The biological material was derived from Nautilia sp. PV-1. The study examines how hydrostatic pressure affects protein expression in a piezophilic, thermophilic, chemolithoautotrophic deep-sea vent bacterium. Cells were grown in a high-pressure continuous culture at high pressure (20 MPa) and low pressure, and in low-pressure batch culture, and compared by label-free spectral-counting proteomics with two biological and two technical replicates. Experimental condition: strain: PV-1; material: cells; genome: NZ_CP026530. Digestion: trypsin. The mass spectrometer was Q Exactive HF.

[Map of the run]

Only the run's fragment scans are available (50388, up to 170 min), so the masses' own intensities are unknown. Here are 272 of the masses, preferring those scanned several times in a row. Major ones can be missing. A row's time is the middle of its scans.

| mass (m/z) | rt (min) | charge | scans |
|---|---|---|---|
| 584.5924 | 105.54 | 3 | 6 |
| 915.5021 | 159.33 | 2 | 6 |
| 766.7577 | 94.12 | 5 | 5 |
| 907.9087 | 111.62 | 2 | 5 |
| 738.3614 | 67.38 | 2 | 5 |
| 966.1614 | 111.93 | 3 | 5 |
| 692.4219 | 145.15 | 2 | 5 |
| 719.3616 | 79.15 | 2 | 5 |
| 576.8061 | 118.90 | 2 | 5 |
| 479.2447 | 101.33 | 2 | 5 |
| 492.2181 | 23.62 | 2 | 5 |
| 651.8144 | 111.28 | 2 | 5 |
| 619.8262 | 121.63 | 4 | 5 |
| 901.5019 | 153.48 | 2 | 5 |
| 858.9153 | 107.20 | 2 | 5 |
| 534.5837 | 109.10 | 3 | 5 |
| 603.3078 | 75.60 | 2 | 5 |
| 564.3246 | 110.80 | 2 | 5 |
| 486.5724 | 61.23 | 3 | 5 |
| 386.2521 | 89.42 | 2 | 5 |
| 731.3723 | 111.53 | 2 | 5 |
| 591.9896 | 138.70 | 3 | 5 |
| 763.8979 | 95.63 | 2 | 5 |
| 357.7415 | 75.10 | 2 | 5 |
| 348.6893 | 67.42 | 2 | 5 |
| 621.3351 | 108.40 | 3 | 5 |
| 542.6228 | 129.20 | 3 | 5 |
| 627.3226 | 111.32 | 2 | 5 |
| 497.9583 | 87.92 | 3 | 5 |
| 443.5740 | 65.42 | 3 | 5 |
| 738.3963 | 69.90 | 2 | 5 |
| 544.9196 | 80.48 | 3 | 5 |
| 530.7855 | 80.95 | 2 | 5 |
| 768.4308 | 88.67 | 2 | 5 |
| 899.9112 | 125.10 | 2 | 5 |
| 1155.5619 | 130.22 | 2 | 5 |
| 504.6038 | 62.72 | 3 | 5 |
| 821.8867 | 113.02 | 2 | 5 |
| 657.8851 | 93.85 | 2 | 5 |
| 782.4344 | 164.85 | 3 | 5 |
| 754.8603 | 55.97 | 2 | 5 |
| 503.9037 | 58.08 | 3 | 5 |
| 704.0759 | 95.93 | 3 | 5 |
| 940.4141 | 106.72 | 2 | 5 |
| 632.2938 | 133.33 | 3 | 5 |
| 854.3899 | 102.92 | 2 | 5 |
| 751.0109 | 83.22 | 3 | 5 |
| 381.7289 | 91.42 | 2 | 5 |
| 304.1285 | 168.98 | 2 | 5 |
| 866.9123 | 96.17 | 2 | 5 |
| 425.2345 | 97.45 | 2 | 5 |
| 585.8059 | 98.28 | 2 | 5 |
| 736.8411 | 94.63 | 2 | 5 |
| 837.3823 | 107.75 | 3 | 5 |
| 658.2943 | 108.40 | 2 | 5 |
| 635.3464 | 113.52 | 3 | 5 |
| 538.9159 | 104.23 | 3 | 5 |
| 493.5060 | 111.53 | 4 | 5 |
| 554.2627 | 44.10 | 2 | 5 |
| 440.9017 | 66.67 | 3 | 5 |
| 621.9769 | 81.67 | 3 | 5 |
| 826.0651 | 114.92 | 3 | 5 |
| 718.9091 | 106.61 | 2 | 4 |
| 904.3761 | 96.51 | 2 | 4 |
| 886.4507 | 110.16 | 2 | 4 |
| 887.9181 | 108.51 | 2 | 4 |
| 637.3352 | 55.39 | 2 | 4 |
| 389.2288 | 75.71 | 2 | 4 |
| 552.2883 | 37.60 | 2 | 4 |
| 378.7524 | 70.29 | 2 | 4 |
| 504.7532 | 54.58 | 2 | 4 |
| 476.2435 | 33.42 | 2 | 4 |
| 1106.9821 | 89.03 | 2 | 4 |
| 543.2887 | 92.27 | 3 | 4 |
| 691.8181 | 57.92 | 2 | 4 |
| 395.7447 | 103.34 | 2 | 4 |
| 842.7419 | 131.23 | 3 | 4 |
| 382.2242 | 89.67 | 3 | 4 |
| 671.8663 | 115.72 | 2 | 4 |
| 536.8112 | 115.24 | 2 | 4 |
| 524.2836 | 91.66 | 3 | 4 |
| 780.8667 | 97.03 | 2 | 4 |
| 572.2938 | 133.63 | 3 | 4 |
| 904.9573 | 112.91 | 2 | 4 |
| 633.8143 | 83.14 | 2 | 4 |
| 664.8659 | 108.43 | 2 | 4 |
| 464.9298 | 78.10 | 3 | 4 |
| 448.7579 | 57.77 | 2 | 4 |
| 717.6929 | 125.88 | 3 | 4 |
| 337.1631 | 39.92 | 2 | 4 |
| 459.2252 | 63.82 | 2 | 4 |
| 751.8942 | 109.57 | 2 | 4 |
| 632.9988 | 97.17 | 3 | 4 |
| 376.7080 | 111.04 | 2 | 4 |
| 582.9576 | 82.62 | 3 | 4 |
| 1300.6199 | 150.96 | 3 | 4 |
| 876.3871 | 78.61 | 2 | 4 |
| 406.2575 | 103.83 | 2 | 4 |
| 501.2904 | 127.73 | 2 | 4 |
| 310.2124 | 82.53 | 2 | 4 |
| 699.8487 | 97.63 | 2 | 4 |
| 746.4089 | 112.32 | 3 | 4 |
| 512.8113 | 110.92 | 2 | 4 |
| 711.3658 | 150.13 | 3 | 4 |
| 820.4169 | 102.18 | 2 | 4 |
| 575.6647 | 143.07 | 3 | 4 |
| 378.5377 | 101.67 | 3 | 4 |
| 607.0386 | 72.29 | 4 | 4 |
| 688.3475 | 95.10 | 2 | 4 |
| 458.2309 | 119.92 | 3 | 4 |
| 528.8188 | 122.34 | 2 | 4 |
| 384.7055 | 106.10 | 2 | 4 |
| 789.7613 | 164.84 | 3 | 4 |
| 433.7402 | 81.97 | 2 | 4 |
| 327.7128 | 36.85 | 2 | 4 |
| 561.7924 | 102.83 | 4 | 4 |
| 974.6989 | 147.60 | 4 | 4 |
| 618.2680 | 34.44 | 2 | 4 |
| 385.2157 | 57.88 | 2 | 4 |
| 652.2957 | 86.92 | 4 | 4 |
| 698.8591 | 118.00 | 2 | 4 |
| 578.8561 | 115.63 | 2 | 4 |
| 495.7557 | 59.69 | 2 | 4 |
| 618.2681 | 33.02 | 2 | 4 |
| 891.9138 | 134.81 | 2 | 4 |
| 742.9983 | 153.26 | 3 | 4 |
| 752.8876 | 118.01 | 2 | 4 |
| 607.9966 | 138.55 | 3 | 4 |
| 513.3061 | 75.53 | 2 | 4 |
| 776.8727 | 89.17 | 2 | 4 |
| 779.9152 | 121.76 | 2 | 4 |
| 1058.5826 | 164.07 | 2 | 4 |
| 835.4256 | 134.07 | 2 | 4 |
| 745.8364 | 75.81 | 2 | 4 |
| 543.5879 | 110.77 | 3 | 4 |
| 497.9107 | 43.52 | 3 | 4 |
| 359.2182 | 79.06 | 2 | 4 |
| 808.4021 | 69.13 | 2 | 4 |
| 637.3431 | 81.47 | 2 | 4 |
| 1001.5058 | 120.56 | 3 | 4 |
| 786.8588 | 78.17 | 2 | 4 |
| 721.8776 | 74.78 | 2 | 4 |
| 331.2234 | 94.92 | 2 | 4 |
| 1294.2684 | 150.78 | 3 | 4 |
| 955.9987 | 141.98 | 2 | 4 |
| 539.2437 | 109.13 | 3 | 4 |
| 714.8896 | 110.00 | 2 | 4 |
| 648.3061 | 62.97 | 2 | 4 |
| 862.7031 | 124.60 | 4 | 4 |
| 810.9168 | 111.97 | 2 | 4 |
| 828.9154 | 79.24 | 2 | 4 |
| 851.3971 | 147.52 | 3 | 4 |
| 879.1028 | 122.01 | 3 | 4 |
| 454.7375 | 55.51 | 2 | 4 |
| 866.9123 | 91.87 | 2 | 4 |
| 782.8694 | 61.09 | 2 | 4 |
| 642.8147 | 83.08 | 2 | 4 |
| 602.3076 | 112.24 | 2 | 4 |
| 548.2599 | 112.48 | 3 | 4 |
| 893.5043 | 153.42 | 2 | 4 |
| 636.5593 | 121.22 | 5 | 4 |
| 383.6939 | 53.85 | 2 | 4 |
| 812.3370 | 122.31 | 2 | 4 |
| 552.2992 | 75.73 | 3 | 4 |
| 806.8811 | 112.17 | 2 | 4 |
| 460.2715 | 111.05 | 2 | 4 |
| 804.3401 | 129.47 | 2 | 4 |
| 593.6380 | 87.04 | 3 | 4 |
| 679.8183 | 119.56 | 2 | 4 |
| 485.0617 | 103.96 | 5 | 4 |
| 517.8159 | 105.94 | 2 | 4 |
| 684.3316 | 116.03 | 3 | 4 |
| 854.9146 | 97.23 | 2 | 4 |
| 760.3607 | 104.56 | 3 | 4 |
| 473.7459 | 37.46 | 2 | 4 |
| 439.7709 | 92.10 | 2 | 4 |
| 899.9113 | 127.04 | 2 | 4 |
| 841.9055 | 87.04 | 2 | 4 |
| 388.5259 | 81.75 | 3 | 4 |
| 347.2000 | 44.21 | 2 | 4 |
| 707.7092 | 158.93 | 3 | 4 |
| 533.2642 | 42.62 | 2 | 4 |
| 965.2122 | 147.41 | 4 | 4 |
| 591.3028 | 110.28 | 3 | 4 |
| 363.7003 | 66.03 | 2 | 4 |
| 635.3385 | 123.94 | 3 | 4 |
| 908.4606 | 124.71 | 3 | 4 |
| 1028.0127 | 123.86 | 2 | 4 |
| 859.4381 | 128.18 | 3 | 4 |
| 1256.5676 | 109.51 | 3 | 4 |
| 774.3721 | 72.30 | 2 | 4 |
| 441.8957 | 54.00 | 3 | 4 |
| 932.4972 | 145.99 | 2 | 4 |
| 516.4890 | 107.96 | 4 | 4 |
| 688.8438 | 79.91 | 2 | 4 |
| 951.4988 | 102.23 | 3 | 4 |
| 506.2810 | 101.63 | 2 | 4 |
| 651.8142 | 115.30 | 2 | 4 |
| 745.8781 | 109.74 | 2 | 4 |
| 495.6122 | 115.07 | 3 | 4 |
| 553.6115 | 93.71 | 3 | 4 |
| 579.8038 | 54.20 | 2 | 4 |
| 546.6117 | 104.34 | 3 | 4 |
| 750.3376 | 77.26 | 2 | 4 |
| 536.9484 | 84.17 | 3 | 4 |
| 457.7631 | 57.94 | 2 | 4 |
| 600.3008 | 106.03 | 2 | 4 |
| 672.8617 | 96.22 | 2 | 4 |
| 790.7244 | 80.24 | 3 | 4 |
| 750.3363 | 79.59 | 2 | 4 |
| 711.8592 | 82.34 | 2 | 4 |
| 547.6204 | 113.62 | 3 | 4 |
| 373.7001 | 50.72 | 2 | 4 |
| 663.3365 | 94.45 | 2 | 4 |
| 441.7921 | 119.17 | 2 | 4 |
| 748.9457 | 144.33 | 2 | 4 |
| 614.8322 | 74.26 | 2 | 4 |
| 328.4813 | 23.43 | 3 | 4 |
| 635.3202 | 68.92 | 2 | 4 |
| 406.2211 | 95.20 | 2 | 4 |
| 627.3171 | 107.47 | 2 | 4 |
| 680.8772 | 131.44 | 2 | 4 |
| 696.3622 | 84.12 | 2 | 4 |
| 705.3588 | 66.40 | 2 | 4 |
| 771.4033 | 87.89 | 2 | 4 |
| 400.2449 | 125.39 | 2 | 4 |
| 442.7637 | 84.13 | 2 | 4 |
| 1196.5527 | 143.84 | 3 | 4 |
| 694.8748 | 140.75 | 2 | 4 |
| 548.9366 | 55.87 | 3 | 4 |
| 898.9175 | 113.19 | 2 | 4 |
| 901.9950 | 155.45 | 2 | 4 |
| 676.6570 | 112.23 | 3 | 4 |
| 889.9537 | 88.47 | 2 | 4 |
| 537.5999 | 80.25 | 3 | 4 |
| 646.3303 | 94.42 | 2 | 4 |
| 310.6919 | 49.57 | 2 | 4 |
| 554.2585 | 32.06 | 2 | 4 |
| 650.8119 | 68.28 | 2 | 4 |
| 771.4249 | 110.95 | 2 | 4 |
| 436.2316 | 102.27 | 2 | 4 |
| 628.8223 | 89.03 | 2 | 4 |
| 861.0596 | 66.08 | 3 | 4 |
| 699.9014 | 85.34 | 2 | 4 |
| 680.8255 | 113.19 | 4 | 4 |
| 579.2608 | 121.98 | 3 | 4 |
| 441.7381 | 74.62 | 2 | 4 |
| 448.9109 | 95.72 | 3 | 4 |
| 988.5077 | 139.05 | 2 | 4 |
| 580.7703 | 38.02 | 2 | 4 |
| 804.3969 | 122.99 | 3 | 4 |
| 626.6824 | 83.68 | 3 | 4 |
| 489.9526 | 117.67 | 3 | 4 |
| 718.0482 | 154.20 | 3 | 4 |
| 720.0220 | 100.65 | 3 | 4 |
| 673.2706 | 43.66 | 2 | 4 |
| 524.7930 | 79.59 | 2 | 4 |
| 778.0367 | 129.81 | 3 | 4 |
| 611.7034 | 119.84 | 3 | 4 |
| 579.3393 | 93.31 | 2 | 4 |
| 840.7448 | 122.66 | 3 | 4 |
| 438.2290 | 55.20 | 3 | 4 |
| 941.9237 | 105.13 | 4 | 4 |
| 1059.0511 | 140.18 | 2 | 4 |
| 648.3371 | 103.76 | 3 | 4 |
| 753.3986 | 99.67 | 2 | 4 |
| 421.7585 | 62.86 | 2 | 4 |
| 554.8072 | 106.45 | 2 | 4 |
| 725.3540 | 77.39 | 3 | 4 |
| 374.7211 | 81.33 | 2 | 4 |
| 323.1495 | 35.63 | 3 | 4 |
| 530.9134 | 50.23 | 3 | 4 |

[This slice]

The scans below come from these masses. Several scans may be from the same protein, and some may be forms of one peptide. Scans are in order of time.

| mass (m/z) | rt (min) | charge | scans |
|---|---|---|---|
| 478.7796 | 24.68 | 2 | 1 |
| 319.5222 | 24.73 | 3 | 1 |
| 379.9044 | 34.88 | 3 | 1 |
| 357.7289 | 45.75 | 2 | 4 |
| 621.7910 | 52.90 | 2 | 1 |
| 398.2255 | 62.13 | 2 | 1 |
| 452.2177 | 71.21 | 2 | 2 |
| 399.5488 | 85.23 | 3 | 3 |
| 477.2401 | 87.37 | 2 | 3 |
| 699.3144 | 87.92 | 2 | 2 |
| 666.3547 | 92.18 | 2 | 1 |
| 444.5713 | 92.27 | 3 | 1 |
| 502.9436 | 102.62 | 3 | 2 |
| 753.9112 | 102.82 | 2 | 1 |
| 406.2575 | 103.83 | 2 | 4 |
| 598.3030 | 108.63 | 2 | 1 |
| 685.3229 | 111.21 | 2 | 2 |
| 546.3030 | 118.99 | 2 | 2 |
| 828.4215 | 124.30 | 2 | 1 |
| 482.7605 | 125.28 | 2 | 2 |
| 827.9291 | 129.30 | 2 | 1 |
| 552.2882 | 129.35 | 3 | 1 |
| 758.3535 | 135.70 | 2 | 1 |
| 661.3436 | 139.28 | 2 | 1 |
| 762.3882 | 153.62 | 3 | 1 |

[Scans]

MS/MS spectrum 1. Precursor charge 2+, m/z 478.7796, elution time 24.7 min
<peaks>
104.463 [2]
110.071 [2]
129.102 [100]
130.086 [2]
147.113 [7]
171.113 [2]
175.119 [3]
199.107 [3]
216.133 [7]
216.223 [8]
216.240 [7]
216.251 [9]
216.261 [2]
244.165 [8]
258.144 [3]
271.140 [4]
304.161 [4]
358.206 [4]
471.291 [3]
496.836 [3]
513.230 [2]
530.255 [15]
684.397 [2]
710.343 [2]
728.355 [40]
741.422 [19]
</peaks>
Candidate sequences:
  SKGNVINPK: 99%
Source protein: Methionine--tRNA ligase (metG, B9L5J8, Nautilia profundicola)
Peak labels: 129.102 y1-H2O | 130.086 y1-NH3 | 147.113 y1 | 199.107 b2-NH3 | 216.133 b2 | 244.165 y2 | 271.140 int GNV | 358.206 y3 | 471.291 y4 | 684.397 y6 | 741.422 y7

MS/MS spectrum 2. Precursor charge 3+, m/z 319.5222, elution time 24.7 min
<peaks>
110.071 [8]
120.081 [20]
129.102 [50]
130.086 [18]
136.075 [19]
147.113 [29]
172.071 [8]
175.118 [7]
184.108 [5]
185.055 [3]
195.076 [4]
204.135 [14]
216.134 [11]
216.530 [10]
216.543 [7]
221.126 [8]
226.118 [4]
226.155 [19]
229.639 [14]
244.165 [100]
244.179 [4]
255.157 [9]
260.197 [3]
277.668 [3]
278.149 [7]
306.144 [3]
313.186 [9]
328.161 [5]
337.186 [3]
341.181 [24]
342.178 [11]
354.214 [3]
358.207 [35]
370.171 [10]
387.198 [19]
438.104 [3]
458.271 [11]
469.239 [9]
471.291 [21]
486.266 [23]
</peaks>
Same neutral mass as scan 1, at another charge and at about the same time. Recurring here: that scan's b2, y1, y2, y3 and y4.
Candidate sequences:
  SKGNVINPK: 99%
Source protein: Methionine--tRNA ligase (metG, B9L5J8, Nautilia profundicola)
Peak labels: 129.102 y1-H2O | 130.086 y1-NH3 | 147.113 y1 | 172.071 int GN | 216.134 b2 | 226.155 y2-H2O | 244.165 y2 | 341.181 y3-NH3 | 358.207 y3 | 370.171 b4-NH3 | 387.198 b4 | 458.271 a5 | 469.239 b5-NH3 | 471.291 y4 | 486.266 b5

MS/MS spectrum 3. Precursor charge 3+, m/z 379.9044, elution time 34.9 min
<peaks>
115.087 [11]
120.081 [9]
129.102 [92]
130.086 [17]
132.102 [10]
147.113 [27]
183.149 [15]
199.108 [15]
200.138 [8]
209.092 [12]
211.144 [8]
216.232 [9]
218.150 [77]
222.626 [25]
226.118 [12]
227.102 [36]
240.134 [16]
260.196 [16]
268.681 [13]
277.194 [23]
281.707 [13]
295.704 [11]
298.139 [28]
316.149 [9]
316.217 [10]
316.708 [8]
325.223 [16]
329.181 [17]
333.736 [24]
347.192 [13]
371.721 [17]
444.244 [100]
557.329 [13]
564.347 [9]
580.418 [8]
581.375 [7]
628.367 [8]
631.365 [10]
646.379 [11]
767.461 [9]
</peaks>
Candidate sequences:
  NKKPILPEAK: 99%
Source protein: Methionine--tRNA ligase (metG, B9L5J8, Nautilia profundicola)
Peak labels: 129.102 y1-H2O | 130.086 y1-NH3 | 147.113 y1 | 183.149 int PI-CO | 199.108 int PE-CO | 200.138 y2-H2O | 209.092 int PE-H2O | 211.144 int PI | 218.150 y2 | 222.626 y4^2 | 226.118 b2-NH3 | 227.102 int PE | 298.139 int PEA | 329.181 y3-H2O | 347.192 y3 | 444.244 y4 | 557.329 y5 | 564.347 b5-NH3 | 581.375 b5 | 767.461 y7

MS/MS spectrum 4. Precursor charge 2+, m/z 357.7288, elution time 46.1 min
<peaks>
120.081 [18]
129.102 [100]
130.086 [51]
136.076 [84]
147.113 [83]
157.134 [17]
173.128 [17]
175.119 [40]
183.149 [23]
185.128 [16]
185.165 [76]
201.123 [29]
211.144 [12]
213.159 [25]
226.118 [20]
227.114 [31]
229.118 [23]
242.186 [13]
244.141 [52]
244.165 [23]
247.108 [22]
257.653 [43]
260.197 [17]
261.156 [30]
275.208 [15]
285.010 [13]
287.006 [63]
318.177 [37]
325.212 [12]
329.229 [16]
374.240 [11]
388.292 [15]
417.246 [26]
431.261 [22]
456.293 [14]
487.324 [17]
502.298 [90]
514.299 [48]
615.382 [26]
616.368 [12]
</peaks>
Candidate sequences:
  VLAIGNK: 99%
Source protein: Methionine--tRNA ligase (metG, B9L5J8, Nautilia profundicola)
Peak labels: 129.102 y1-H2O | 130.086 y1-NH3 | 147.113 y1 | 185.165 a2 | 213.159 b2 | 261.156 y2 | 318.177 y3 | 431.261 y4 | 502.298 y5 | 615.382 y6

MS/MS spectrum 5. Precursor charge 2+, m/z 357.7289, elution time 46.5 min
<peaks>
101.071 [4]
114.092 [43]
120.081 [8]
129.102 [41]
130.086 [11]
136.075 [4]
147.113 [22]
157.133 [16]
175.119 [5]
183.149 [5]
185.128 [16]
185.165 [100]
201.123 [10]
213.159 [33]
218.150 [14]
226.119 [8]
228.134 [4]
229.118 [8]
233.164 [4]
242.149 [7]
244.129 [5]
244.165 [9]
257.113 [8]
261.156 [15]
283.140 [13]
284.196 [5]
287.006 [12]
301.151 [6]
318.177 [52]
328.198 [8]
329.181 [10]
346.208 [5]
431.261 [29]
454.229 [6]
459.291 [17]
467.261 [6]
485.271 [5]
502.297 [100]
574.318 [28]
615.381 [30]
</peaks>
Same precursor as scan 4 and at about the same time. Recurring here: that scan's b2, y1, y2, y3, y4, y5 and y6.
Candidate sequences:
  VLAIGNK: 99%
Source protein: Methionine--tRNA ligase (metG, B9L5J8, Nautilia profundicola)
Peak labels: 129.102 y1-H2O | 130.086 y1-NH3 | 147.113 y1 | 157.133 int LA-CO | 185.128 int LA | 185.165 a2 | 213.159 b2 | 242.149 int AIG | 244.129 y2-NH3 | 261.156 y2 | 284.196 b3 | 301.151 y3-NH3 | 318.177 y3 | 431.261 y4 | 485.271 y5-NH3 | 502.297 y5 | 615.381 y6

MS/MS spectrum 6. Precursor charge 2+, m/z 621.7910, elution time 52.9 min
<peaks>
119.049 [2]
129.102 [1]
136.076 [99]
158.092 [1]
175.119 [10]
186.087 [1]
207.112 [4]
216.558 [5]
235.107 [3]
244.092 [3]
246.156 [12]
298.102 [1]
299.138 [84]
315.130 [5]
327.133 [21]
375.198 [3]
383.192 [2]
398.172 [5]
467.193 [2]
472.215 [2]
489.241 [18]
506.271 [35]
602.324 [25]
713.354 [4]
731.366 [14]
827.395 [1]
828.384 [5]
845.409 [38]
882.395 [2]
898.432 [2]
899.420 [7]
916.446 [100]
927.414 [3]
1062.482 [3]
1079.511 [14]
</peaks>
Candidate sequences:
  YYANELNEAR: 99%
Source protein: Methionine--tRNA ligase (metG, B9L5J8, Nautilia profundicola)
Peak labels: 136.076 Imm-Y | 158.092 y1-NH3 | 175.119 y1 | 186.087 int AN | 207.112 int YA-CO | 235.107 int YA | 244.092 int NE | 246.156 y2 | 299.138 a2 | 315.130 int ANE | 327.133 b2 | 375.198 y3 | 398.172 b3 | 472.215 y4-NH3 | 489.241 y4 | 602.324 y5 | 713.354 y6-H2O | 731.366 y6 | 827.395 y7-H2O | 828.384 y7-NH3 | 845.409 y7 | 898.432 y8-H2O | 899.420 y8-NH3 | 916.446 y8 | 1062.482 y9-NH3 | 1079.511 y9

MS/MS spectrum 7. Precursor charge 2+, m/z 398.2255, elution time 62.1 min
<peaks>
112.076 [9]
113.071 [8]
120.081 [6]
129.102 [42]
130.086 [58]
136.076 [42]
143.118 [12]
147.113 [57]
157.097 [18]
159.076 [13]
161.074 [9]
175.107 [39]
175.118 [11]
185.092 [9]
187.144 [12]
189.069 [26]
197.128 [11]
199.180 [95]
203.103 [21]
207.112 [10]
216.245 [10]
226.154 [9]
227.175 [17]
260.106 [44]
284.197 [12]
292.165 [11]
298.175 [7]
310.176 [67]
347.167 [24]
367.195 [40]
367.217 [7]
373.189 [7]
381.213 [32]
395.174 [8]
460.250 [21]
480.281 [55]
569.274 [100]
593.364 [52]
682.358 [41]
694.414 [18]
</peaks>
Candidate sequences:
  IIGMAYK: 99%
Source protein: Methionine--tRNA ligase (metG, B9L5J8, Nautilia profundicola)
Peak labels: 129.102 y1-H2O | 130.086 y1-NH3 | 136.076 Imm-Y | 147.113 y1 | 161.074 int GM-CO | 189.069 int GM | 199.180 a2 | 227.175 b2 | 260.106 int GMA | 284.197 b3 | 292.165 y2-H2O | 310.176 y2 | 373.189 int IGMA | 381.213 y3 | 569.274 y5 | 682.358 y6

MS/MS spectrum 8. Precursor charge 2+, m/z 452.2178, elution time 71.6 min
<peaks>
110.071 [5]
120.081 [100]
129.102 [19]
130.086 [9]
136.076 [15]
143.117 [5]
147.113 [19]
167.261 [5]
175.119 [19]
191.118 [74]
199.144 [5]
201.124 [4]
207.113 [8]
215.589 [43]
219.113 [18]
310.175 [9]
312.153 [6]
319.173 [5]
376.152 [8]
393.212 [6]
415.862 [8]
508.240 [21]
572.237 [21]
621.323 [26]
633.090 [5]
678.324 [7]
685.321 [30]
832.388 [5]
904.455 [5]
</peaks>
Candidate sequences:
  AFLDM[+15.9949]YK: 95%
Source protein: Methionine--tRNA ligase (metG, B9L5J8, Nautilia profundicola)
Peak labels: 120.081 Imm-F | 129.102 y1-H2O | 130.086 y1-NH3 | 136.076 Imm-Y | 147.113 y1 | 191.118 a2 | 219.113 b2 | 310.175 y2 | 376.152 int LDM[+15.9949] | 393.212 y3-CH4SO | 508.240 y4-CH4SO | 572.237 y4 | 621.323 y5-CH4SO | 685.321 y5 | 832.388 y6

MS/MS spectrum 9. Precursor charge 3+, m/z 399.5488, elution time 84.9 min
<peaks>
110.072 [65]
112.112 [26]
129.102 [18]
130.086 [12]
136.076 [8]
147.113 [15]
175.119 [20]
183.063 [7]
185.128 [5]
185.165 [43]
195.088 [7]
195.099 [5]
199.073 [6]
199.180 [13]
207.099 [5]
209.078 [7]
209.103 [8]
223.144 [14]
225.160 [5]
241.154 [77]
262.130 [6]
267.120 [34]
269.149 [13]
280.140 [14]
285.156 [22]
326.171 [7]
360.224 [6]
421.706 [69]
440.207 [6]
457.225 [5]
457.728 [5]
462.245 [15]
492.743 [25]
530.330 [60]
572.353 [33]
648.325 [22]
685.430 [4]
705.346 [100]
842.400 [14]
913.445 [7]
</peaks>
Candidate sequences:
  VIAAHGWWTR: 99%
Source protein: Methionine--tRNA ligase (metG, B9L5J8, Nautilia profundicola)
Peak labels: 110.072 Imm-H | 175.119 y1 | 185.128 int IA | 185.165 a2 | 195.088 int HG | 209.103 int AH | 280.140 int AAH | 421.706 y6^2 | 457.225 y7^2 | 457.728 y7^2 iso1 | 462.245 y3 | 492.743 y8^2 | 648.325 y4 | 705.346 y5 | 842.400 y6 | 913.445 y7

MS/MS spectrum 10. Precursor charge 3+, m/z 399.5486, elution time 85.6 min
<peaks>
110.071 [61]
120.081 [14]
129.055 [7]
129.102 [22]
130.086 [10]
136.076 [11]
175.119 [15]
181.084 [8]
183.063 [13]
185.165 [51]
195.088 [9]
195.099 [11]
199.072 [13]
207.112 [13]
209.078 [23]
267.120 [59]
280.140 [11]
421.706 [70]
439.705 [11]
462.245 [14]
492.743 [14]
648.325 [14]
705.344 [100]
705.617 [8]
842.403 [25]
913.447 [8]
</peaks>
The same precursor as scan 9. Recurring here: scan 9's y1, y3, y4, y5, y6, y6^2, y7 and y8^2.
Candidate sequences:
  VIAAHGWWTR: 99%
Source protein: Methionine--tRNA ligase (metG, B9L5J8, Nautilia profundicola)
Peak labels: 110.071 Imm-H | 175.119 y1 | 185.165 a2 | 195.088 int HG | 280.140 int AAH | 421.706 y6^2 | 462.245 y3 | 492.743 y8^2 | 648.325 y4 | 705.344 y5 | 842.403 y6 | 913.447 y7

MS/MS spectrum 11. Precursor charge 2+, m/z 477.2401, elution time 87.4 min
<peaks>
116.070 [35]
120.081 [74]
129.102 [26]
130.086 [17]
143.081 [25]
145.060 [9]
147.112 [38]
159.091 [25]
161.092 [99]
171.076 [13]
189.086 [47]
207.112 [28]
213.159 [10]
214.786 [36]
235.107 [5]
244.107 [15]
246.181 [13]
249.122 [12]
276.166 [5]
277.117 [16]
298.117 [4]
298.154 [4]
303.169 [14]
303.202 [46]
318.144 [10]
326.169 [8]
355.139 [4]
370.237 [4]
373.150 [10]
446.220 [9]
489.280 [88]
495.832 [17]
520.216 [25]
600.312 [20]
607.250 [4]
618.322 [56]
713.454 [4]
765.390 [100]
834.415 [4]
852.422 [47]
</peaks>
Candidate sequences:
  TSFEWGVK: 99%
Source protein: Methionine--tRNA ligase (metG, B9L5J8, Nautilia profundicola)
Peak labels: 120.081 Imm-F | 129.102 y1-H2O | 130.086 y1-NH3 | 147.112 y1 | 159.091 Imm-W | 161.092 a2 | 171.076 b2-H2O | 189.086 b2 | 207.112 int SF-CO | 235.107 int SF | 244.107 int WG | 246.181 y2 | 249.122 int FE-CO | 277.117 int FE | 303.202 y3 | 318.144 b3-H2O | 355.139 int EWG-H2O | 373.150 int EWG | 489.280 y4 | 520.216 int FEWG | 600.312 y5-H2O | 618.322 y5 | 765.390 y6 | 834.415 y7-H2O | 852.422 y7

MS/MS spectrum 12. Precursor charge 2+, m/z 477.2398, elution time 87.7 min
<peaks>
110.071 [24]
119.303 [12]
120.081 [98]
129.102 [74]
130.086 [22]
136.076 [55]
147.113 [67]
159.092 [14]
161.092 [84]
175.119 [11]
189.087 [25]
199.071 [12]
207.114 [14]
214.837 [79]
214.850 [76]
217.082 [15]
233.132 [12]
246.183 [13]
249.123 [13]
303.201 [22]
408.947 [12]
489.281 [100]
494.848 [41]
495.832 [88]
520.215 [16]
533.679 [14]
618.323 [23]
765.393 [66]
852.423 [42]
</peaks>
The same precursor as scan 11 and at about the same time. The peaks in common include scan 11's b2, y1, y2, y3, y4, y5, y6 and y7.
Candidate sequences:
  TSFEWGVK: 99%
Source protein: Methionine--tRNA ligase (metG, B9L5J8, Nautilia profundicola)
Peak labels: 120.081 Imm-F | 129.102 y1-H2O | 130.086 y1-NH3 | 147.113 y1 | 159.092 Imm-W | 161.092 a2 | 189.087 b2 | 246.183 y2 | 303.201 y3 | 489.281 y4 | 520.215 int FEWG | 618.323 y5 | 765.393 y6 | 852.423 y7

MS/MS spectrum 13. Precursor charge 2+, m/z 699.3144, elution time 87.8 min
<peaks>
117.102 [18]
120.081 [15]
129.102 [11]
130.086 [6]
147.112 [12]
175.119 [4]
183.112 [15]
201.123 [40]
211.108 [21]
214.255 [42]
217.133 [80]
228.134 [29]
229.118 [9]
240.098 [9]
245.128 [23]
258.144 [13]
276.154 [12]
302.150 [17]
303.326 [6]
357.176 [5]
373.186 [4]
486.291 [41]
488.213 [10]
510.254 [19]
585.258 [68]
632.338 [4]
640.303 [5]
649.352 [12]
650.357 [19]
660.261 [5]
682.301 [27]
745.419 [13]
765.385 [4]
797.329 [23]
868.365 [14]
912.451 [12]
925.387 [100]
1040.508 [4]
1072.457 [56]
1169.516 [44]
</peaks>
Candidate sequences:
  EVPFGADGDFSEK: 99%
Source protein: Methionine--tRNA ligase (metG, B9L5J8, Nautilia profundicola)
Peak labels: 120.081 Imm-F | 129.102 y1-H2O | 130.086 y1-NH3 | 147.112 y1 | 201.123 a2 | 211.108 b2-H2O | 217.133 int PF-CO | 229.118 b2 | 245.128 int PF | 258.144 y2-H2O | 276.154 y2 | 302.150 int PFG | 373.186 int PFGA | 488.213 int PFGAD | 510.254 y4 | 585.258 y11^2 | 682.301 y6 | 797.329 y7 | 868.365 y8 | 925.387 y9 | 1072.457 y10 | 1169.516 y11

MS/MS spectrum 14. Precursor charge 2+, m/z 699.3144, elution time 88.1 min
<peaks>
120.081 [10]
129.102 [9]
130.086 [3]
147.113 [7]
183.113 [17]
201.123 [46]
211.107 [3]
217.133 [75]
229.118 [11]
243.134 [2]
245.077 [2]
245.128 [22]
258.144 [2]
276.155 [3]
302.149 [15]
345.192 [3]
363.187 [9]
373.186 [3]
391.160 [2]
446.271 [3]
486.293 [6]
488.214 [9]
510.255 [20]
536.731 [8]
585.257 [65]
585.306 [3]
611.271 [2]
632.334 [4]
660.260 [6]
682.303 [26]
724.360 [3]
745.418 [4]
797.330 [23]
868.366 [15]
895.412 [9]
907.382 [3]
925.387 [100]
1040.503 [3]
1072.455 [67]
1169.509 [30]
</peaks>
The same precursor as scan 13 and at about the same time. The peaks in common include scan 13's y4, y6, y7, y8, y9, y10, y11 and y11^2.
Candidate sequences:
  EVPFGADGDFSEK: 99%
Source protein: Methionine--tRNA ligase (metG, B9L5J8, Nautilia profundicola)
Peak labels: 120.081 Imm-F | 129.102 y1-H2O | 130.086 y1-NH3 | 147.113 y1 | 201.123 a2 | 211.107 b2-H2O | 217.133 int PF-CO | 229.118 b2 | 245.128 int PF | 258.144 y2-H2O | 276.155 y2 | 302.149 int PFG | 363.187 y3 | 373.186 int PFGA | 391.160 int FGAD | 488.214 int PFGAD | 510.255 y4 | 536.731 y10^2 | 585.257 y11^2 | 682.303 y6 | 797.330 y7 | 868.366 y8 | 907.382 y9-H2O | 925.387 y9 | 1072.455 y10 | 1169.509 y11

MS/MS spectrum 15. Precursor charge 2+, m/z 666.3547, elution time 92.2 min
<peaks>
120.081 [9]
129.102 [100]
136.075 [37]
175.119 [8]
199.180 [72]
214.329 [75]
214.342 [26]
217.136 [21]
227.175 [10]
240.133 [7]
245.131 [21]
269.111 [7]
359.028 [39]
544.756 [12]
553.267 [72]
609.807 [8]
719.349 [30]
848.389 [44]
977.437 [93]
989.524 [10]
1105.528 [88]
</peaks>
Candidate sequences:
  IIKEESYFFR: 99%
Source protein: Methionine--tRNA ligase (metG, B9L5J8, Nautilia profundicola)
Peak labels: 120.081 Imm-F | 136.075 Imm-Y | 175.119 y1 | 199.180 a2 | 227.175 b2 | 544.756 y8-NH3^2 | 553.267 y8^2 | 609.807 y9^2 | 719.349 y5 | 848.389 y6 | 977.437 y7 | 1105.528 y8

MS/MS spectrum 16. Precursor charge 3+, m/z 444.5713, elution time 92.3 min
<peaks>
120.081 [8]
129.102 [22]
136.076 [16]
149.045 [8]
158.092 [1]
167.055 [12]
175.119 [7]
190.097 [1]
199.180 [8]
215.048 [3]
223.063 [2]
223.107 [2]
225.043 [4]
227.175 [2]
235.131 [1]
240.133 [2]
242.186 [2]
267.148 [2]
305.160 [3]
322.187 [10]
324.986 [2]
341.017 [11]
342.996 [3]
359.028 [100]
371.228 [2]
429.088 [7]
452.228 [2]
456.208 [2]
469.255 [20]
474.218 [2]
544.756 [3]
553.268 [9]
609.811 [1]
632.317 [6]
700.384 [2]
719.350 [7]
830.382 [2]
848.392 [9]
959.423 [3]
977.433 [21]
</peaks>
Same neutral mass as scan 15, in a different charge state and at about the same time. Shared peaks include scan 15's b2, y1, y5, y6, y7, y8^2 and y9^2.
Candidate sequences:
  IIKEESYFFR: 99%
Source protein: Methionine--tRNA ligase (metG, B9L5J8, Nautilia profundicola)
Peak labels: 120.081 Imm-F | 136.076 Imm-Y | 158.092 y1-NH3 | 175.119 y1 | 199.180 a2 | 227.175 b2 | 235.131 y3^2 | 242.186 int IK | 305.160 y2-NH3 | 322.187 y2 | 371.228 int IKE | 452.228 y3-NH3 | 469.255 y3 | 474.218 int KEES | 544.756 y8-NH3^2 | 553.268 y8^2 | 609.811 y9^2 | 632.317 y4 | 700.384 b6 | 719.350 y5 | 830.382 y6-H2O | 848.392 y6 | 959.423 y7-H2O | 977.433 y7

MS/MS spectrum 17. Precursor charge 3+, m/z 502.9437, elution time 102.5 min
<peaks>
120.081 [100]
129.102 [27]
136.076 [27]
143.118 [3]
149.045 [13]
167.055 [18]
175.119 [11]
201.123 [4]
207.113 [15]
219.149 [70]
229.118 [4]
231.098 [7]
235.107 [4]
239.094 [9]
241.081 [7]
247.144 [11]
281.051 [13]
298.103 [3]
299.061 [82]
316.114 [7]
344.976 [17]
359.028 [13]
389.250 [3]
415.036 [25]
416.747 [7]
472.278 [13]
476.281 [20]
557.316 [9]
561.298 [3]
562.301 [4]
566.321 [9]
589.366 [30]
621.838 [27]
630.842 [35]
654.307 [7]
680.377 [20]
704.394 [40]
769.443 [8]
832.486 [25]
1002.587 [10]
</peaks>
Candidate sequences:
  FVEEGLKDLSITR: 99%
Source protein: Methionine--tRNA ligase (metG, B9L5J8, Nautilia profundicola)
Peak labels: 120.081 Imm-F | 175.119 y1 | 201.123 int LS | 219.149 a2 | 229.118 int VE | 247.144 b2 | 298.103 int EEG-H2O | 316.114 int EEG | 389.250 y3 | 416.747 y7^2 | 476.281 y4 | 557.316 y10-H2O^2 | 566.321 y10^2 | 589.366 y5 | 621.838 y11-H2O^2 | 630.842 y11^2 | 680.377 y12^2 | 704.394 y6 | 832.486 y7 | 1002.587 y9

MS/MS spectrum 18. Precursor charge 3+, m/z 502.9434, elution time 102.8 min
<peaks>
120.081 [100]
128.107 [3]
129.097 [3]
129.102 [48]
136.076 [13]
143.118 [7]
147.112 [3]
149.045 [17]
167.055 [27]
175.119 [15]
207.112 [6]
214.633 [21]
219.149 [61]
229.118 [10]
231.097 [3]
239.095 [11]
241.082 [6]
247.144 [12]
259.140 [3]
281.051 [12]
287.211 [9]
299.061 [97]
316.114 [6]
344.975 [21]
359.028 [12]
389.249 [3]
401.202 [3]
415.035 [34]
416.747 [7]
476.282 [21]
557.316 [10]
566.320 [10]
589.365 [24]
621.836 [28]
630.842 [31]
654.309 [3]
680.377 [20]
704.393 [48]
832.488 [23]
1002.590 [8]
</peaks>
The same precursor as scan 17 and at about the same time. Shared peaks include scan 17's y5, y6, y7, y7^2, y9, y10^2, y11^2 and y12^2.
Candidate sequences:
  FVEEGLKDLSITR: 99%
Source protein: Methionine--tRNA ligase (metG, B9L5J8, Nautilia profundicola)
Peak labels: 120.081 Imm-F | 175.119 y1 | 219.149 a2 | 229.118 int VE | 247.144 b2 | 259.140 y2-NH3 | 316.114 int EEG | 389.249 y3 | 416.747 y7^2 | 476.282 y4 | 557.316 y10-H2O^2 | 566.320 y10^2 | 589.365 y5 | 621.836 y11-H2O^2 | 630.842 y11^2 | 680.377 y12^2 | 704.393 y6 | 832.488 y7 | 1002.590 y9

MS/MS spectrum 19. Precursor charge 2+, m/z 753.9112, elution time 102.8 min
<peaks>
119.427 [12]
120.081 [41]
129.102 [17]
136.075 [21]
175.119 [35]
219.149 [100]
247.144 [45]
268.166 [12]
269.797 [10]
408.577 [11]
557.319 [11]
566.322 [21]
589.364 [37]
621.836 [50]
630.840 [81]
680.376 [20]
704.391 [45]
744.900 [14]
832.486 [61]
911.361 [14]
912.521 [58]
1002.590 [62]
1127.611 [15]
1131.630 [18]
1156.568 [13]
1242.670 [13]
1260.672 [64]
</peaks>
The same neutral mass as scan 18, at another charge and at about the same time. The peaks in common include scan 18's y1, y5, y6, y7, y9, y10^2, y11^2 and y12^2.
Candidate sequences:
  FVEEGLKDLSITR: 99%
Source protein: Methionine--tRNA ligase (metG, B9L5J8, Nautilia profundicola)
Peak labels: 120.081 Imm-F | 175.119 y1 | 219.149 a2 | 247.144 b2 | 557.319 y10-H2O^2 | 566.322 y10^2 | 589.364 y5 | 621.836 y11-H2O^2 | 630.840 y11^2 | 680.376 y12^2 | 704.391 y6 | 744.900 parent-H2O^2 | 832.486 y7 | 1002.590 y9 | 1131.630 y10 | 1242.670 y11-H2O | 1260.672 y11

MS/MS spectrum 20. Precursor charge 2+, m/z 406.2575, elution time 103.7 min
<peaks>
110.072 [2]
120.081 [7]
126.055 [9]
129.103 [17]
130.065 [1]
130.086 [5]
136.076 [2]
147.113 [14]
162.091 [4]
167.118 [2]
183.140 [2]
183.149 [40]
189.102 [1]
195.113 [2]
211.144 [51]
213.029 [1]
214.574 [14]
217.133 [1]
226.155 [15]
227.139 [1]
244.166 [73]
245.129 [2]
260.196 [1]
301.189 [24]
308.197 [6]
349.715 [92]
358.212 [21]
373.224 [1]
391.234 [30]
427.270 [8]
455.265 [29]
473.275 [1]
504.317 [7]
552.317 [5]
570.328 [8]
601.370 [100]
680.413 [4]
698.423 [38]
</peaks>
Candidate sequences:
  IPPLFPK: 99%
Source protein: Methionine--tRNA ligase (metG, B9L5J8, Nautilia profundicola)
Peak labels: 120.081 Imm-F | 129.103 y1-H2O | 130.086 y1-NH3 | 147.113 y1 | 167.118 int PP-CO | 183.149 a2 | 195.113 int PP | 211.144 b2 | 217.133 int FP-CO | 226.155 y2-H2O | 227.139 y2-NH3 | 244.166 y2 | 245.129 int FP | 301.189 y5^2 | 308.197 b3 | 349.715 y6^2 | 358.212 int PLF | 373.224 y3-H2O | 391.234 y3 | 455.265 int PPLF | 504.317 y4 | 552.317 int PPLFP | 601.370 y5 | 698.423 y6

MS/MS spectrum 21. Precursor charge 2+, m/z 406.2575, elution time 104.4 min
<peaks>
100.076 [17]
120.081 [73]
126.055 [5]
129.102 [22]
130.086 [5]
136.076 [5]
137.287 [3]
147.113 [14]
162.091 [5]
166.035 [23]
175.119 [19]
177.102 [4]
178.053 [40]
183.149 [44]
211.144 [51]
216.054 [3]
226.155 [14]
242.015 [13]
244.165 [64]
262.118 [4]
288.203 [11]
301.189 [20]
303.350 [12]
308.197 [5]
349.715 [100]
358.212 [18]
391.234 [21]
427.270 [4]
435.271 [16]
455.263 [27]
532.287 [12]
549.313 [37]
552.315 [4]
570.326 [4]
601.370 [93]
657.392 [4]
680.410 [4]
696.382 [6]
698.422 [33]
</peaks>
Same precursor as scan 20. Recurring here: scan 20's b3, y1, y2, y3, y5, y5^2, y6 and y6^2.
Candidate sequences:
  IPPLFPK: 98%
Source protein: Methionine--tRNA ligase (metG, B9L5J8, Nautilia profundicola)
Peak labels: 120.081 Imm-F | 129.102 y1-H2O | 130.086 y1-NH3 | 147.113 y1 | 183.149 a2 | 211.144 b2 | 226.155 y2-H2O | 244.165 y2 | 301.189 y5^2 | 308.197 b3 | 349.715 y6^2 | 358.212 int PLF | 391.234 y3 | 455.263 int PPLF | 552.315 int PPLFP | 601.370 y5 | 698.422 y6

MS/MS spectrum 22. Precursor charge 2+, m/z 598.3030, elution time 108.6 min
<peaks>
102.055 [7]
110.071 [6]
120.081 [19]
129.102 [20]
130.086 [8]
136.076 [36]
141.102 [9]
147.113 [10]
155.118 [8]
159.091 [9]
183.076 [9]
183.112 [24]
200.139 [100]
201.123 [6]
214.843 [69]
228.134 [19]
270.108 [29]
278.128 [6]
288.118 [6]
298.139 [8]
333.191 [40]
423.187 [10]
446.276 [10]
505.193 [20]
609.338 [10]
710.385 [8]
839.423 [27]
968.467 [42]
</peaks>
Candidate sequences:
  NLEETYLWK: 99%
Source protein: Methionine--tRNA ligase (metG, B9L5J8, Nautilia profundicola)
Peak labels: 102.055 Imm-E | 129.102 y1-H2O | 130.086 y1-NH3 | 136.076 Imm-Y | 147.113 y1 | 159.091 Imm-W | 200.139 a2 | 228.134 b2 | 333.191 y2 | 446.276 y3 | 609.338 y4 | 710.385 y5 | 839.423 y6 | 968.467 y7

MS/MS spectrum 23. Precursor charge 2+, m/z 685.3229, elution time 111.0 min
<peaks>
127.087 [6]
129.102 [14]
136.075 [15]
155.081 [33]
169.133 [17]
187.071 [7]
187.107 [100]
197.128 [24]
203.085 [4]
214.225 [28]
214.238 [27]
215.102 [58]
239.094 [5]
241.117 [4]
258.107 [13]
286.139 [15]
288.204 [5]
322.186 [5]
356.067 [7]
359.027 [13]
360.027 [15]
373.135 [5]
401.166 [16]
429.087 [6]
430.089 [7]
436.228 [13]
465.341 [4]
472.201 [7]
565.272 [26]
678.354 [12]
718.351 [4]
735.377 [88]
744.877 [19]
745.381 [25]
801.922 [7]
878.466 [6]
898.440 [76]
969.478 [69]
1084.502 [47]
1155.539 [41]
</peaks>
Candidate sequences:
  DVADAYGLENFR: 99%
Source protein: Methionine--tRNA ligase (metG, B9L5J8, Nautilia profundicola)
Peak labels: 136.075 Imm-Y | 187.071 int AD | 187.107 a2 | 215.102 b2 | 258.107 int ADA | 286.139 b3 | 322.186 y2 | 401.166 b4 | 436.228 y3 | 472.201 b5 | 565.272 y4 | 678.354 y5 | 718.351 y6-NH3 | 735.377 y6 | 898.440 y7 | 969.478 y8 | 1084.502 y9 | 1155.539 y10

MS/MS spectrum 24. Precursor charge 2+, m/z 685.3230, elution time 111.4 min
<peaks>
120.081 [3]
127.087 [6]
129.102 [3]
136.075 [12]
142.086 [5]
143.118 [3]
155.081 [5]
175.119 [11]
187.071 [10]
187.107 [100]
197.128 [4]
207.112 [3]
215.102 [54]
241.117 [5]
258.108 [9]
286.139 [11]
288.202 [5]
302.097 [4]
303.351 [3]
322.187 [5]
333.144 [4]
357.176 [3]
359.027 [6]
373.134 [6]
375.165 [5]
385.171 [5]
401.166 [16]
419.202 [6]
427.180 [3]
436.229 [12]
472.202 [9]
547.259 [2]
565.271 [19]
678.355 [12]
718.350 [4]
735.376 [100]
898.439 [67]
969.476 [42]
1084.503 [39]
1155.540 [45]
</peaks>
The same precursor as scan 23 and at about the same time. Recurring here: that scan's y3, y4, y5, y6, y7, y8, y9 and y10.
Candidate sequences:
  DVADAYGLENFR: 99%
Source protein: Methionine--tRNA ligase (metG, B9L5J8, Nautilia profundicola)
Peak labels: 120.081 Imm-F | 136.075 Imm-Y | 175.119 y1 | 187.071 int AD | 187.107 a2 | 215.102 b2 | 258.108 int ADA | 286.139 b3 | 322.187 y2 | 357.176 int LEN | 401.166 b4 | 419.202 y3-NH3 | 436.229 y3 | 472.202 b5 | 547.259 y4-H2O | 565.271 y4 | 678.355 y5 | 718.350 y6-NH3 | 735.376 y6 | 898.439 y7 | 969.476 y8 | 1084.503 y9 | 1155.540 y10

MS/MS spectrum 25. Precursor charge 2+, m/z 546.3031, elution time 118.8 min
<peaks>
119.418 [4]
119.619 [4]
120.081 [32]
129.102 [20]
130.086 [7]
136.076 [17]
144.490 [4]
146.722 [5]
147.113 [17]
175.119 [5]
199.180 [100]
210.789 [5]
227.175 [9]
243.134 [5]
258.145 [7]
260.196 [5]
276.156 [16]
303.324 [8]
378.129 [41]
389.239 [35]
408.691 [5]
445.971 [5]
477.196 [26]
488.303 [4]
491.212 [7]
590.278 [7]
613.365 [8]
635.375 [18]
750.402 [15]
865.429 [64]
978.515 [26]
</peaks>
Candidate sequences:
  LLDDFVIEK: 99%
Source protein: Methionine--tRNA ligase (metG, B9L5J8, Nautilia profundicola)
Peak labels: 120.081 Imm-F | 129.102 y1-H2O | 130.086 y1-NH3 | 147.113 y1 | 199.180 a2 | 227.175 b2 | 243.134 int IE | 258.145 y2-H2O | 276.156 y2 | 378.129 int DDF | 389.239 y3 | 477.196 int DDFV | 488.303 y4 | 491.212 int LDDF | 635.375 y5 | 750.402 y6 | 865.429 y7 | 978.515 y8

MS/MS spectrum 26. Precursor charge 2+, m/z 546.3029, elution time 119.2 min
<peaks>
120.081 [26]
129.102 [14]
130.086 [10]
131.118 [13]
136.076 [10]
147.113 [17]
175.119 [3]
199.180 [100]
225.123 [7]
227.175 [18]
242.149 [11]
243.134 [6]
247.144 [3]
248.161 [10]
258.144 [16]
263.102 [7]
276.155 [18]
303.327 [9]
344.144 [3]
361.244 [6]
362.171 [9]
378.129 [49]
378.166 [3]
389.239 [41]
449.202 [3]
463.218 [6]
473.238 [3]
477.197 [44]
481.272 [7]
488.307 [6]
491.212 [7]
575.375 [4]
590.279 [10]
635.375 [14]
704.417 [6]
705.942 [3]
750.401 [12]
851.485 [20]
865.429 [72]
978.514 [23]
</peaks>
Same precursor as scan 25 and at about the same time. Shared peaks include scan 25's y1, y2, y3, y4, y5, y6, y7 and y8.
Candidate sequences:
  LLDDFVIEK: 99%
Source protein: Methionine--tRNA ligase (metG, B9L5J8, Nautilia profundicola)
Peak labels: 120.081 Imm-F | 129.102 y1-H2O | 130.086 y1-NH3 | 147.113 y1 | 199.180 a2 | 225.123 int IE-H2O | 227.175 b2 | 243.134 int IE | 247.144 int FV | 258.144 y2-H2O | 263.102 int DF | 276.155 y2 | 344.144 int LDD | 362.171 int DFV | 378.129 int DDF | 389.239 y3 | 477.197 int DDFV | 488.307 y4 | 491.212 int LDDF | 635.375 y5 | 750.401 y6 | 865.429 y7 | 978.514 y8

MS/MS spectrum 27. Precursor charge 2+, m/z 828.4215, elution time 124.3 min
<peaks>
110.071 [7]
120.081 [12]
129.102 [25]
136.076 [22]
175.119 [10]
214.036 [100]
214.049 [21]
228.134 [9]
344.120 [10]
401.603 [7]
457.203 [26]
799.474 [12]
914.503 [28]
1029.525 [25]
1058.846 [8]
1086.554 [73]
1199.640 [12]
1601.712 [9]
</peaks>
Candidate sequences:
  INNDLGN[+0.9840]DLGNLLNR: 99%
Source protein: Methionine--tRNA ligase (metG, B9L5J8, Nautilia profundicola)
Peak labels: 175.119 y1 | 228.134 b2 | 344.120 int NND | 457.203 b4 | 799.474 y7 | 914.503 y8 | 1029.525 y9 | 1086.554 y10 | 1199.640 y11

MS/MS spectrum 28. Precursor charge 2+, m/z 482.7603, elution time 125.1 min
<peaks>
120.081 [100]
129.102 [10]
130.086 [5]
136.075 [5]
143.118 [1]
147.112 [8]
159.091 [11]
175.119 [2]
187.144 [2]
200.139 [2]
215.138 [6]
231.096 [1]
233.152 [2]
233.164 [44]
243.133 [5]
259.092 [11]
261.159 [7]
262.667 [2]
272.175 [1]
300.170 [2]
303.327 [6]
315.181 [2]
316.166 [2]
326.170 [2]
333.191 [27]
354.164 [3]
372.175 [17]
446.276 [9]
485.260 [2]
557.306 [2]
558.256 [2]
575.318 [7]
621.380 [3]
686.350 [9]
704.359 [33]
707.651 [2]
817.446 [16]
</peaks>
Candidate sequences:
  FLEELWK: 99%
Source protein: Methionine--tRNA ligase (metG, B9L5J8, Nautilia profundicola)
Peak labels: 120.081 Imm-F | 129.102 y1-H2O | 130.086 y1-NH3 | 147.112 y1 | 159.091 Imm-W | 215.138 int LE-CO | 231.096 int EE-CO | 233.164 a2 | 243.133 int LE | 259.092 int EE | 261.159 b2 | 272.175 int LW-CO | 300.170 int LW | 315.181 y2-H2O | 316.166 y2-NH3 | 333.191 y2 | 354.164 int LEE-H2O | 372.175 int LEE | 446.276 y3 | 485.260 int LEEL | 557.306 y4-H2O | 558.256 int EELW | 575.318 y4 | 686.350 y5-H2O | 704.359 y5 | 817.446 y6

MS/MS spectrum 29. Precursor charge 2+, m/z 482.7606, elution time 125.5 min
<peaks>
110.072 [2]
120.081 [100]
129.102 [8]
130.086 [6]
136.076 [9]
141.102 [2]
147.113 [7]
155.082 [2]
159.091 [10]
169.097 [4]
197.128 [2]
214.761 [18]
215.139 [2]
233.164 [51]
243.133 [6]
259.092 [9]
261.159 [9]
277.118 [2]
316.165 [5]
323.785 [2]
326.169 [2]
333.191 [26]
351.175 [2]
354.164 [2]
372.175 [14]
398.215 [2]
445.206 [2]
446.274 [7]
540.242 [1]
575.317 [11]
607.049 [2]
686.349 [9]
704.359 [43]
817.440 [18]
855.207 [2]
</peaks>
The same precursor as scan 28 and at about the same time. Recurring here: that scan's b2, y1, y2, y3, y4, y5 and y6.
Candidate sequences:
  FLEELWK: 99%
Source protein: Methionine--tRNA ligase (metG, B9L5J8, Nautilia profundicola)
Peak labels: 120.081 Imm-F | 129.102 y1-H2O | 130.086 y1-NH3 | 147.113 y1 | 159.091 Imm-W | 215.139 int LE-CO | 233.164 a2 | 243.133 int LE | 259.092 int EE | 261.159 b2 | 316.165 y2-NH3 | 333.191 y2 | 354.164 int LEE-H2O | 372.175 int LEE | 446.274 y3 | 575.317 y4 | 686.349 y5-H2O | 704.359 y5 | 817.440 y6

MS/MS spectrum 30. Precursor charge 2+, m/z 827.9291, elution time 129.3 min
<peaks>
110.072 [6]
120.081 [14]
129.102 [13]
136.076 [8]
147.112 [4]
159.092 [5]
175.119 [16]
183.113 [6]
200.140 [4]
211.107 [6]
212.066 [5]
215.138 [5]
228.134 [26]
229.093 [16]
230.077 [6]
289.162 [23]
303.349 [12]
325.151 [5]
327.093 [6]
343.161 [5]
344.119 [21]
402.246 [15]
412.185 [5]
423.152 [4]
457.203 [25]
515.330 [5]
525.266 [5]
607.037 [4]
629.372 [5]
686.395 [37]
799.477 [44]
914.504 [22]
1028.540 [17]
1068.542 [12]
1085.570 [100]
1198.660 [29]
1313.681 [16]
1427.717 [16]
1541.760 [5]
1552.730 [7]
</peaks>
Compared with scan 27, the neutral mass is about 0.98 Da lighter. The peaks in common include that scan's b2, b4, y1, y7 and y8. Moved by the same mass: that scan's y9 to 1028.540, y10 to 1085.570, y11 to 1198.660.
Candidate sequences:
  INNDLGNDLGNLLNR: 99%
Source protein: Methionine--tRNA ligase (metG, B9L5J8, Nautilia profundicola)
Peak labels: 175.119 y1 | 200.140 a2 | 211.107 b2-NH3 | 228.134 b2 | 229.093 int NN | 230.077 int ND | 289.162 y2 | 325.151 b3-NH3 | 343.161 int NDL | 344.119 int NND | 402.246 y3 | 457.203 b4 | 515.330 y4 | 629.372 y5 | 686.395 y6 | 799.477 y7 | 914.504 y8 | 1028.540 y9 | 1068.542 y10-NH3 | 1085.570 y10 | 1198.660 y11 | 1313.681 y12 | 1427.717 y13 | 1541.760 y14

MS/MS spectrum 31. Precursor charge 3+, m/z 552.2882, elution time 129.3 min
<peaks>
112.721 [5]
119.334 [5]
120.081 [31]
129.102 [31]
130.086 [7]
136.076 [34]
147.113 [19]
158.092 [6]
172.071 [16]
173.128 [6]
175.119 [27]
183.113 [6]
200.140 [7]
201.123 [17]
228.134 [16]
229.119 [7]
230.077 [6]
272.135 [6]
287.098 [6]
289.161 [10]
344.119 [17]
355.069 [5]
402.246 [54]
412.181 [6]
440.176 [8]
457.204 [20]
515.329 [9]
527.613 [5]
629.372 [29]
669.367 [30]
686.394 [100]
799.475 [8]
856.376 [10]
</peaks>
Same neutral mass as scan 30, in a different charge state and at about the same time. The peaks in common include that scan's b4, y1, y2, y3, y4, y5, y6 and y7.
Candidate sequences:
  INNDLGNDLGNLLNR: 99%
Source protein: Methionine--tRNA ligase (metG, B9L5J8, Nautilia profundicola)
Peak labels: 158.092 y1-NH3 | 172.071 int GN | 175.119 y1 | 200.140 a2 | 201.123 int DL-CO | 228.134 b2 | 229.119 int DL | 230.077 int ND | 272.135 y2-NH3 | 287.098 int GND | 289.161 y2 | 344.119 int NND | 402.246 y3 | 440.176 b4-NH3 | 457.204 b4 | 515.329 y4 | 629.372 y5 | 669.367 y6-NH3 | 686.394 y6 | 799.475 y7 | 856.376 b8

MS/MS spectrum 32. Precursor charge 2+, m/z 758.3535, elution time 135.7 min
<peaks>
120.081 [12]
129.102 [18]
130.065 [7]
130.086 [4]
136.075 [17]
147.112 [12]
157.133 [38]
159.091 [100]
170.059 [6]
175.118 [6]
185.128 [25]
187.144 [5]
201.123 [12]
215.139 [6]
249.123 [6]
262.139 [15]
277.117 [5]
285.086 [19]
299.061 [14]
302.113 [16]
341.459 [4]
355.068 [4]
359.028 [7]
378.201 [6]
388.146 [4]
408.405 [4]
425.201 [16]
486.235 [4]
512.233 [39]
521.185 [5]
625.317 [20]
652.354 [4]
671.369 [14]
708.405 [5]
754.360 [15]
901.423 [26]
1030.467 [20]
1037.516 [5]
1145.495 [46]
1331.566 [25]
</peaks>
Candidate sequences:
  ALWDEFEISYDK: 99%
Source protein: Methionine--tRNA ligase (metG, B9L5J8, Nautilia profundicola)
Peak labels: 120.081 Imm-F | 129.102 y1-H2O | 130.086 y1-NH3 | 136.075 Imm-Y | 147.112 y1 | 157.133 a2 | 159.091 Imm-W | 185.128 b2 | 201.123 int IS | 249.123 int EF-CO | 262.139 y2 | 277.117 int EF | 302.113 int WD | 425.201 y3 | 486.235 b4 | 512.233 y4 | 521.185 int DEFE | 625.317 y5 | 754.360 y6 | 901.423 y7 | 1030.467 y8 | 1145.495 y9 | 1331.566 y10

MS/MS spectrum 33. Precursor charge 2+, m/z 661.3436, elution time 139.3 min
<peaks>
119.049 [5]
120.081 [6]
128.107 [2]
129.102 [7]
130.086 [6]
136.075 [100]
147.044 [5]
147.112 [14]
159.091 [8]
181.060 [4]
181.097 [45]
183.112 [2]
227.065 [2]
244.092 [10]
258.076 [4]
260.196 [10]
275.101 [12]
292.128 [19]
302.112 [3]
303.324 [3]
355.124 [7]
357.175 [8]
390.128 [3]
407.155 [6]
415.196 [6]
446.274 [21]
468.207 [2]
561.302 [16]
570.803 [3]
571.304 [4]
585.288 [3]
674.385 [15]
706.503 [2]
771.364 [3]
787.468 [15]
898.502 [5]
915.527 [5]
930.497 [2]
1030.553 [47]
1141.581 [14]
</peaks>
Candidate sequences:
  YQDQLLDWLK: 99%
Source protein: Methionine--tRNA ligase (metG, B9L5J8, Nautilia profundicola)
Peak labels: 129.102 y1-H2O | 130.086 y1-NH3 | 136.075 Imm-Y | 147.112 y1 | 159.091 Imm-W | 244.092 int QD | 260.196 y2 | 275.101 b2-NH3 | 292.128 b2 | 302.112 int DW | 357.175 int DQL | 390.128 b3-NH3 | 407.155 b3 | 415.196 int LDW | 446.274 y3 | 561.302 y4 | 570.803 y9-H2O^2 | 674.385 y5 | 787.468 y6 | 898.502 y7-NH3 | 915.527 y7 | 1030.553 y8 | 1141.581 y9-NH3

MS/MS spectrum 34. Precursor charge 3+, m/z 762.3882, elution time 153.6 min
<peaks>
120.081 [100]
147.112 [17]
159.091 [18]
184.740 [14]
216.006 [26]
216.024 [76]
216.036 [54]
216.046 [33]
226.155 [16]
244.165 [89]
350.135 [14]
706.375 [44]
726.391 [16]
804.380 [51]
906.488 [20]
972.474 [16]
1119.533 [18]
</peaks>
Candidate sequences:
  FHAVYWPAFLM[+15.9949]SIGYELPK: 90%
Source protein: Methionine--tRNA ligase (metG, B9L5J8, Nautilia profundicola)
Peak labels: 120.081 Imm-F | 147.112 y1 | 159.091 Imm-W | 226.155 y2-H2O | 244.165 y2 | 350.135 int GYE | 706.375 y6 | 804.380 b6 | 906.488 y8 | 972.474 b8 | 1119.533 b9

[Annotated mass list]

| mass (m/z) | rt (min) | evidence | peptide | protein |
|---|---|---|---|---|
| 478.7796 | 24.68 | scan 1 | SKGNVINPK | metG |
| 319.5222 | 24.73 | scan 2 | SKGNVINPK | metG |
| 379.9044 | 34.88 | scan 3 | NKKPILPEAK | metG |
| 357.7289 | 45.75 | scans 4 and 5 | VLAIGNK | metG |
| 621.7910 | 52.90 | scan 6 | YYANELNEAR | metG |
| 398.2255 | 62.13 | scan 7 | IIGMAYK | metG |
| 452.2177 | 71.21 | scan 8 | AFLDM[+15.9949]YK | metG |
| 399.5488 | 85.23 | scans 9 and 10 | VIAAHGWWTR | metG |
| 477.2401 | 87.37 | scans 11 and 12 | TSFEWGVK | metG |
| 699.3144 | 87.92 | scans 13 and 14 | EVPFGADGDFSEK | metG |
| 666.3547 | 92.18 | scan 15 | IIKEESYFFR | metG |
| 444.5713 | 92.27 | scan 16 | IIKEESYFFR | metG |
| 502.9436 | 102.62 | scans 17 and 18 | FVEEGLKDLSITR | metG |
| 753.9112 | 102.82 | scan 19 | FVEEGLKDLSITR | metG |
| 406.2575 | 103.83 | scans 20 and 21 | IPPLFPK | metG |
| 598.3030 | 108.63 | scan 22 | NLEETYLWK | metG |
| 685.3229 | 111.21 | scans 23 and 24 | DVADAYGLENFR | metG |
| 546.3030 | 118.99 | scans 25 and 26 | LLDDFVIEK | metG |
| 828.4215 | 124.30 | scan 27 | INNDLGN[+0.9840]DLGNLLNR | metG |
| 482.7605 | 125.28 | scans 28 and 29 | FLEELWK | metG |
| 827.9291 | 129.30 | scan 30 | INNDLGNDLGNLLNR | metG |
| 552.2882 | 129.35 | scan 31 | INNDLGNDLGNLLNR | metG |
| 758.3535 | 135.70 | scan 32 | ALWDEFEISYDK | metG |
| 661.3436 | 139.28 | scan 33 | YQDQLLDWLK | metG |
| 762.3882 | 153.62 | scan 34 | FHAVYWPAFLM[+15.9949]SIGYELPK | metG |

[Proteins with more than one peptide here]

- Scans 1, 2, 3, 4, 5, 6, 7, 8, 9, 10, 11, 12, 13, 14, 15, 16, 17, 18, 19, 20, 21, 22, 23, 24, 25, 26, 27, 28, 29, 30, 31, 32, 33 and 34: 20 peptides of Methionine--tRNA ligase (metG, B9L5J8, Nautilia profundicola). These scans cover residues 83-94, 110-116, 157-166, 170-189, 196-216, 270-298, 306-326, 332-344, 350-371, 385-394, 399-407, 413-426 and 495-510 of its 635 residues.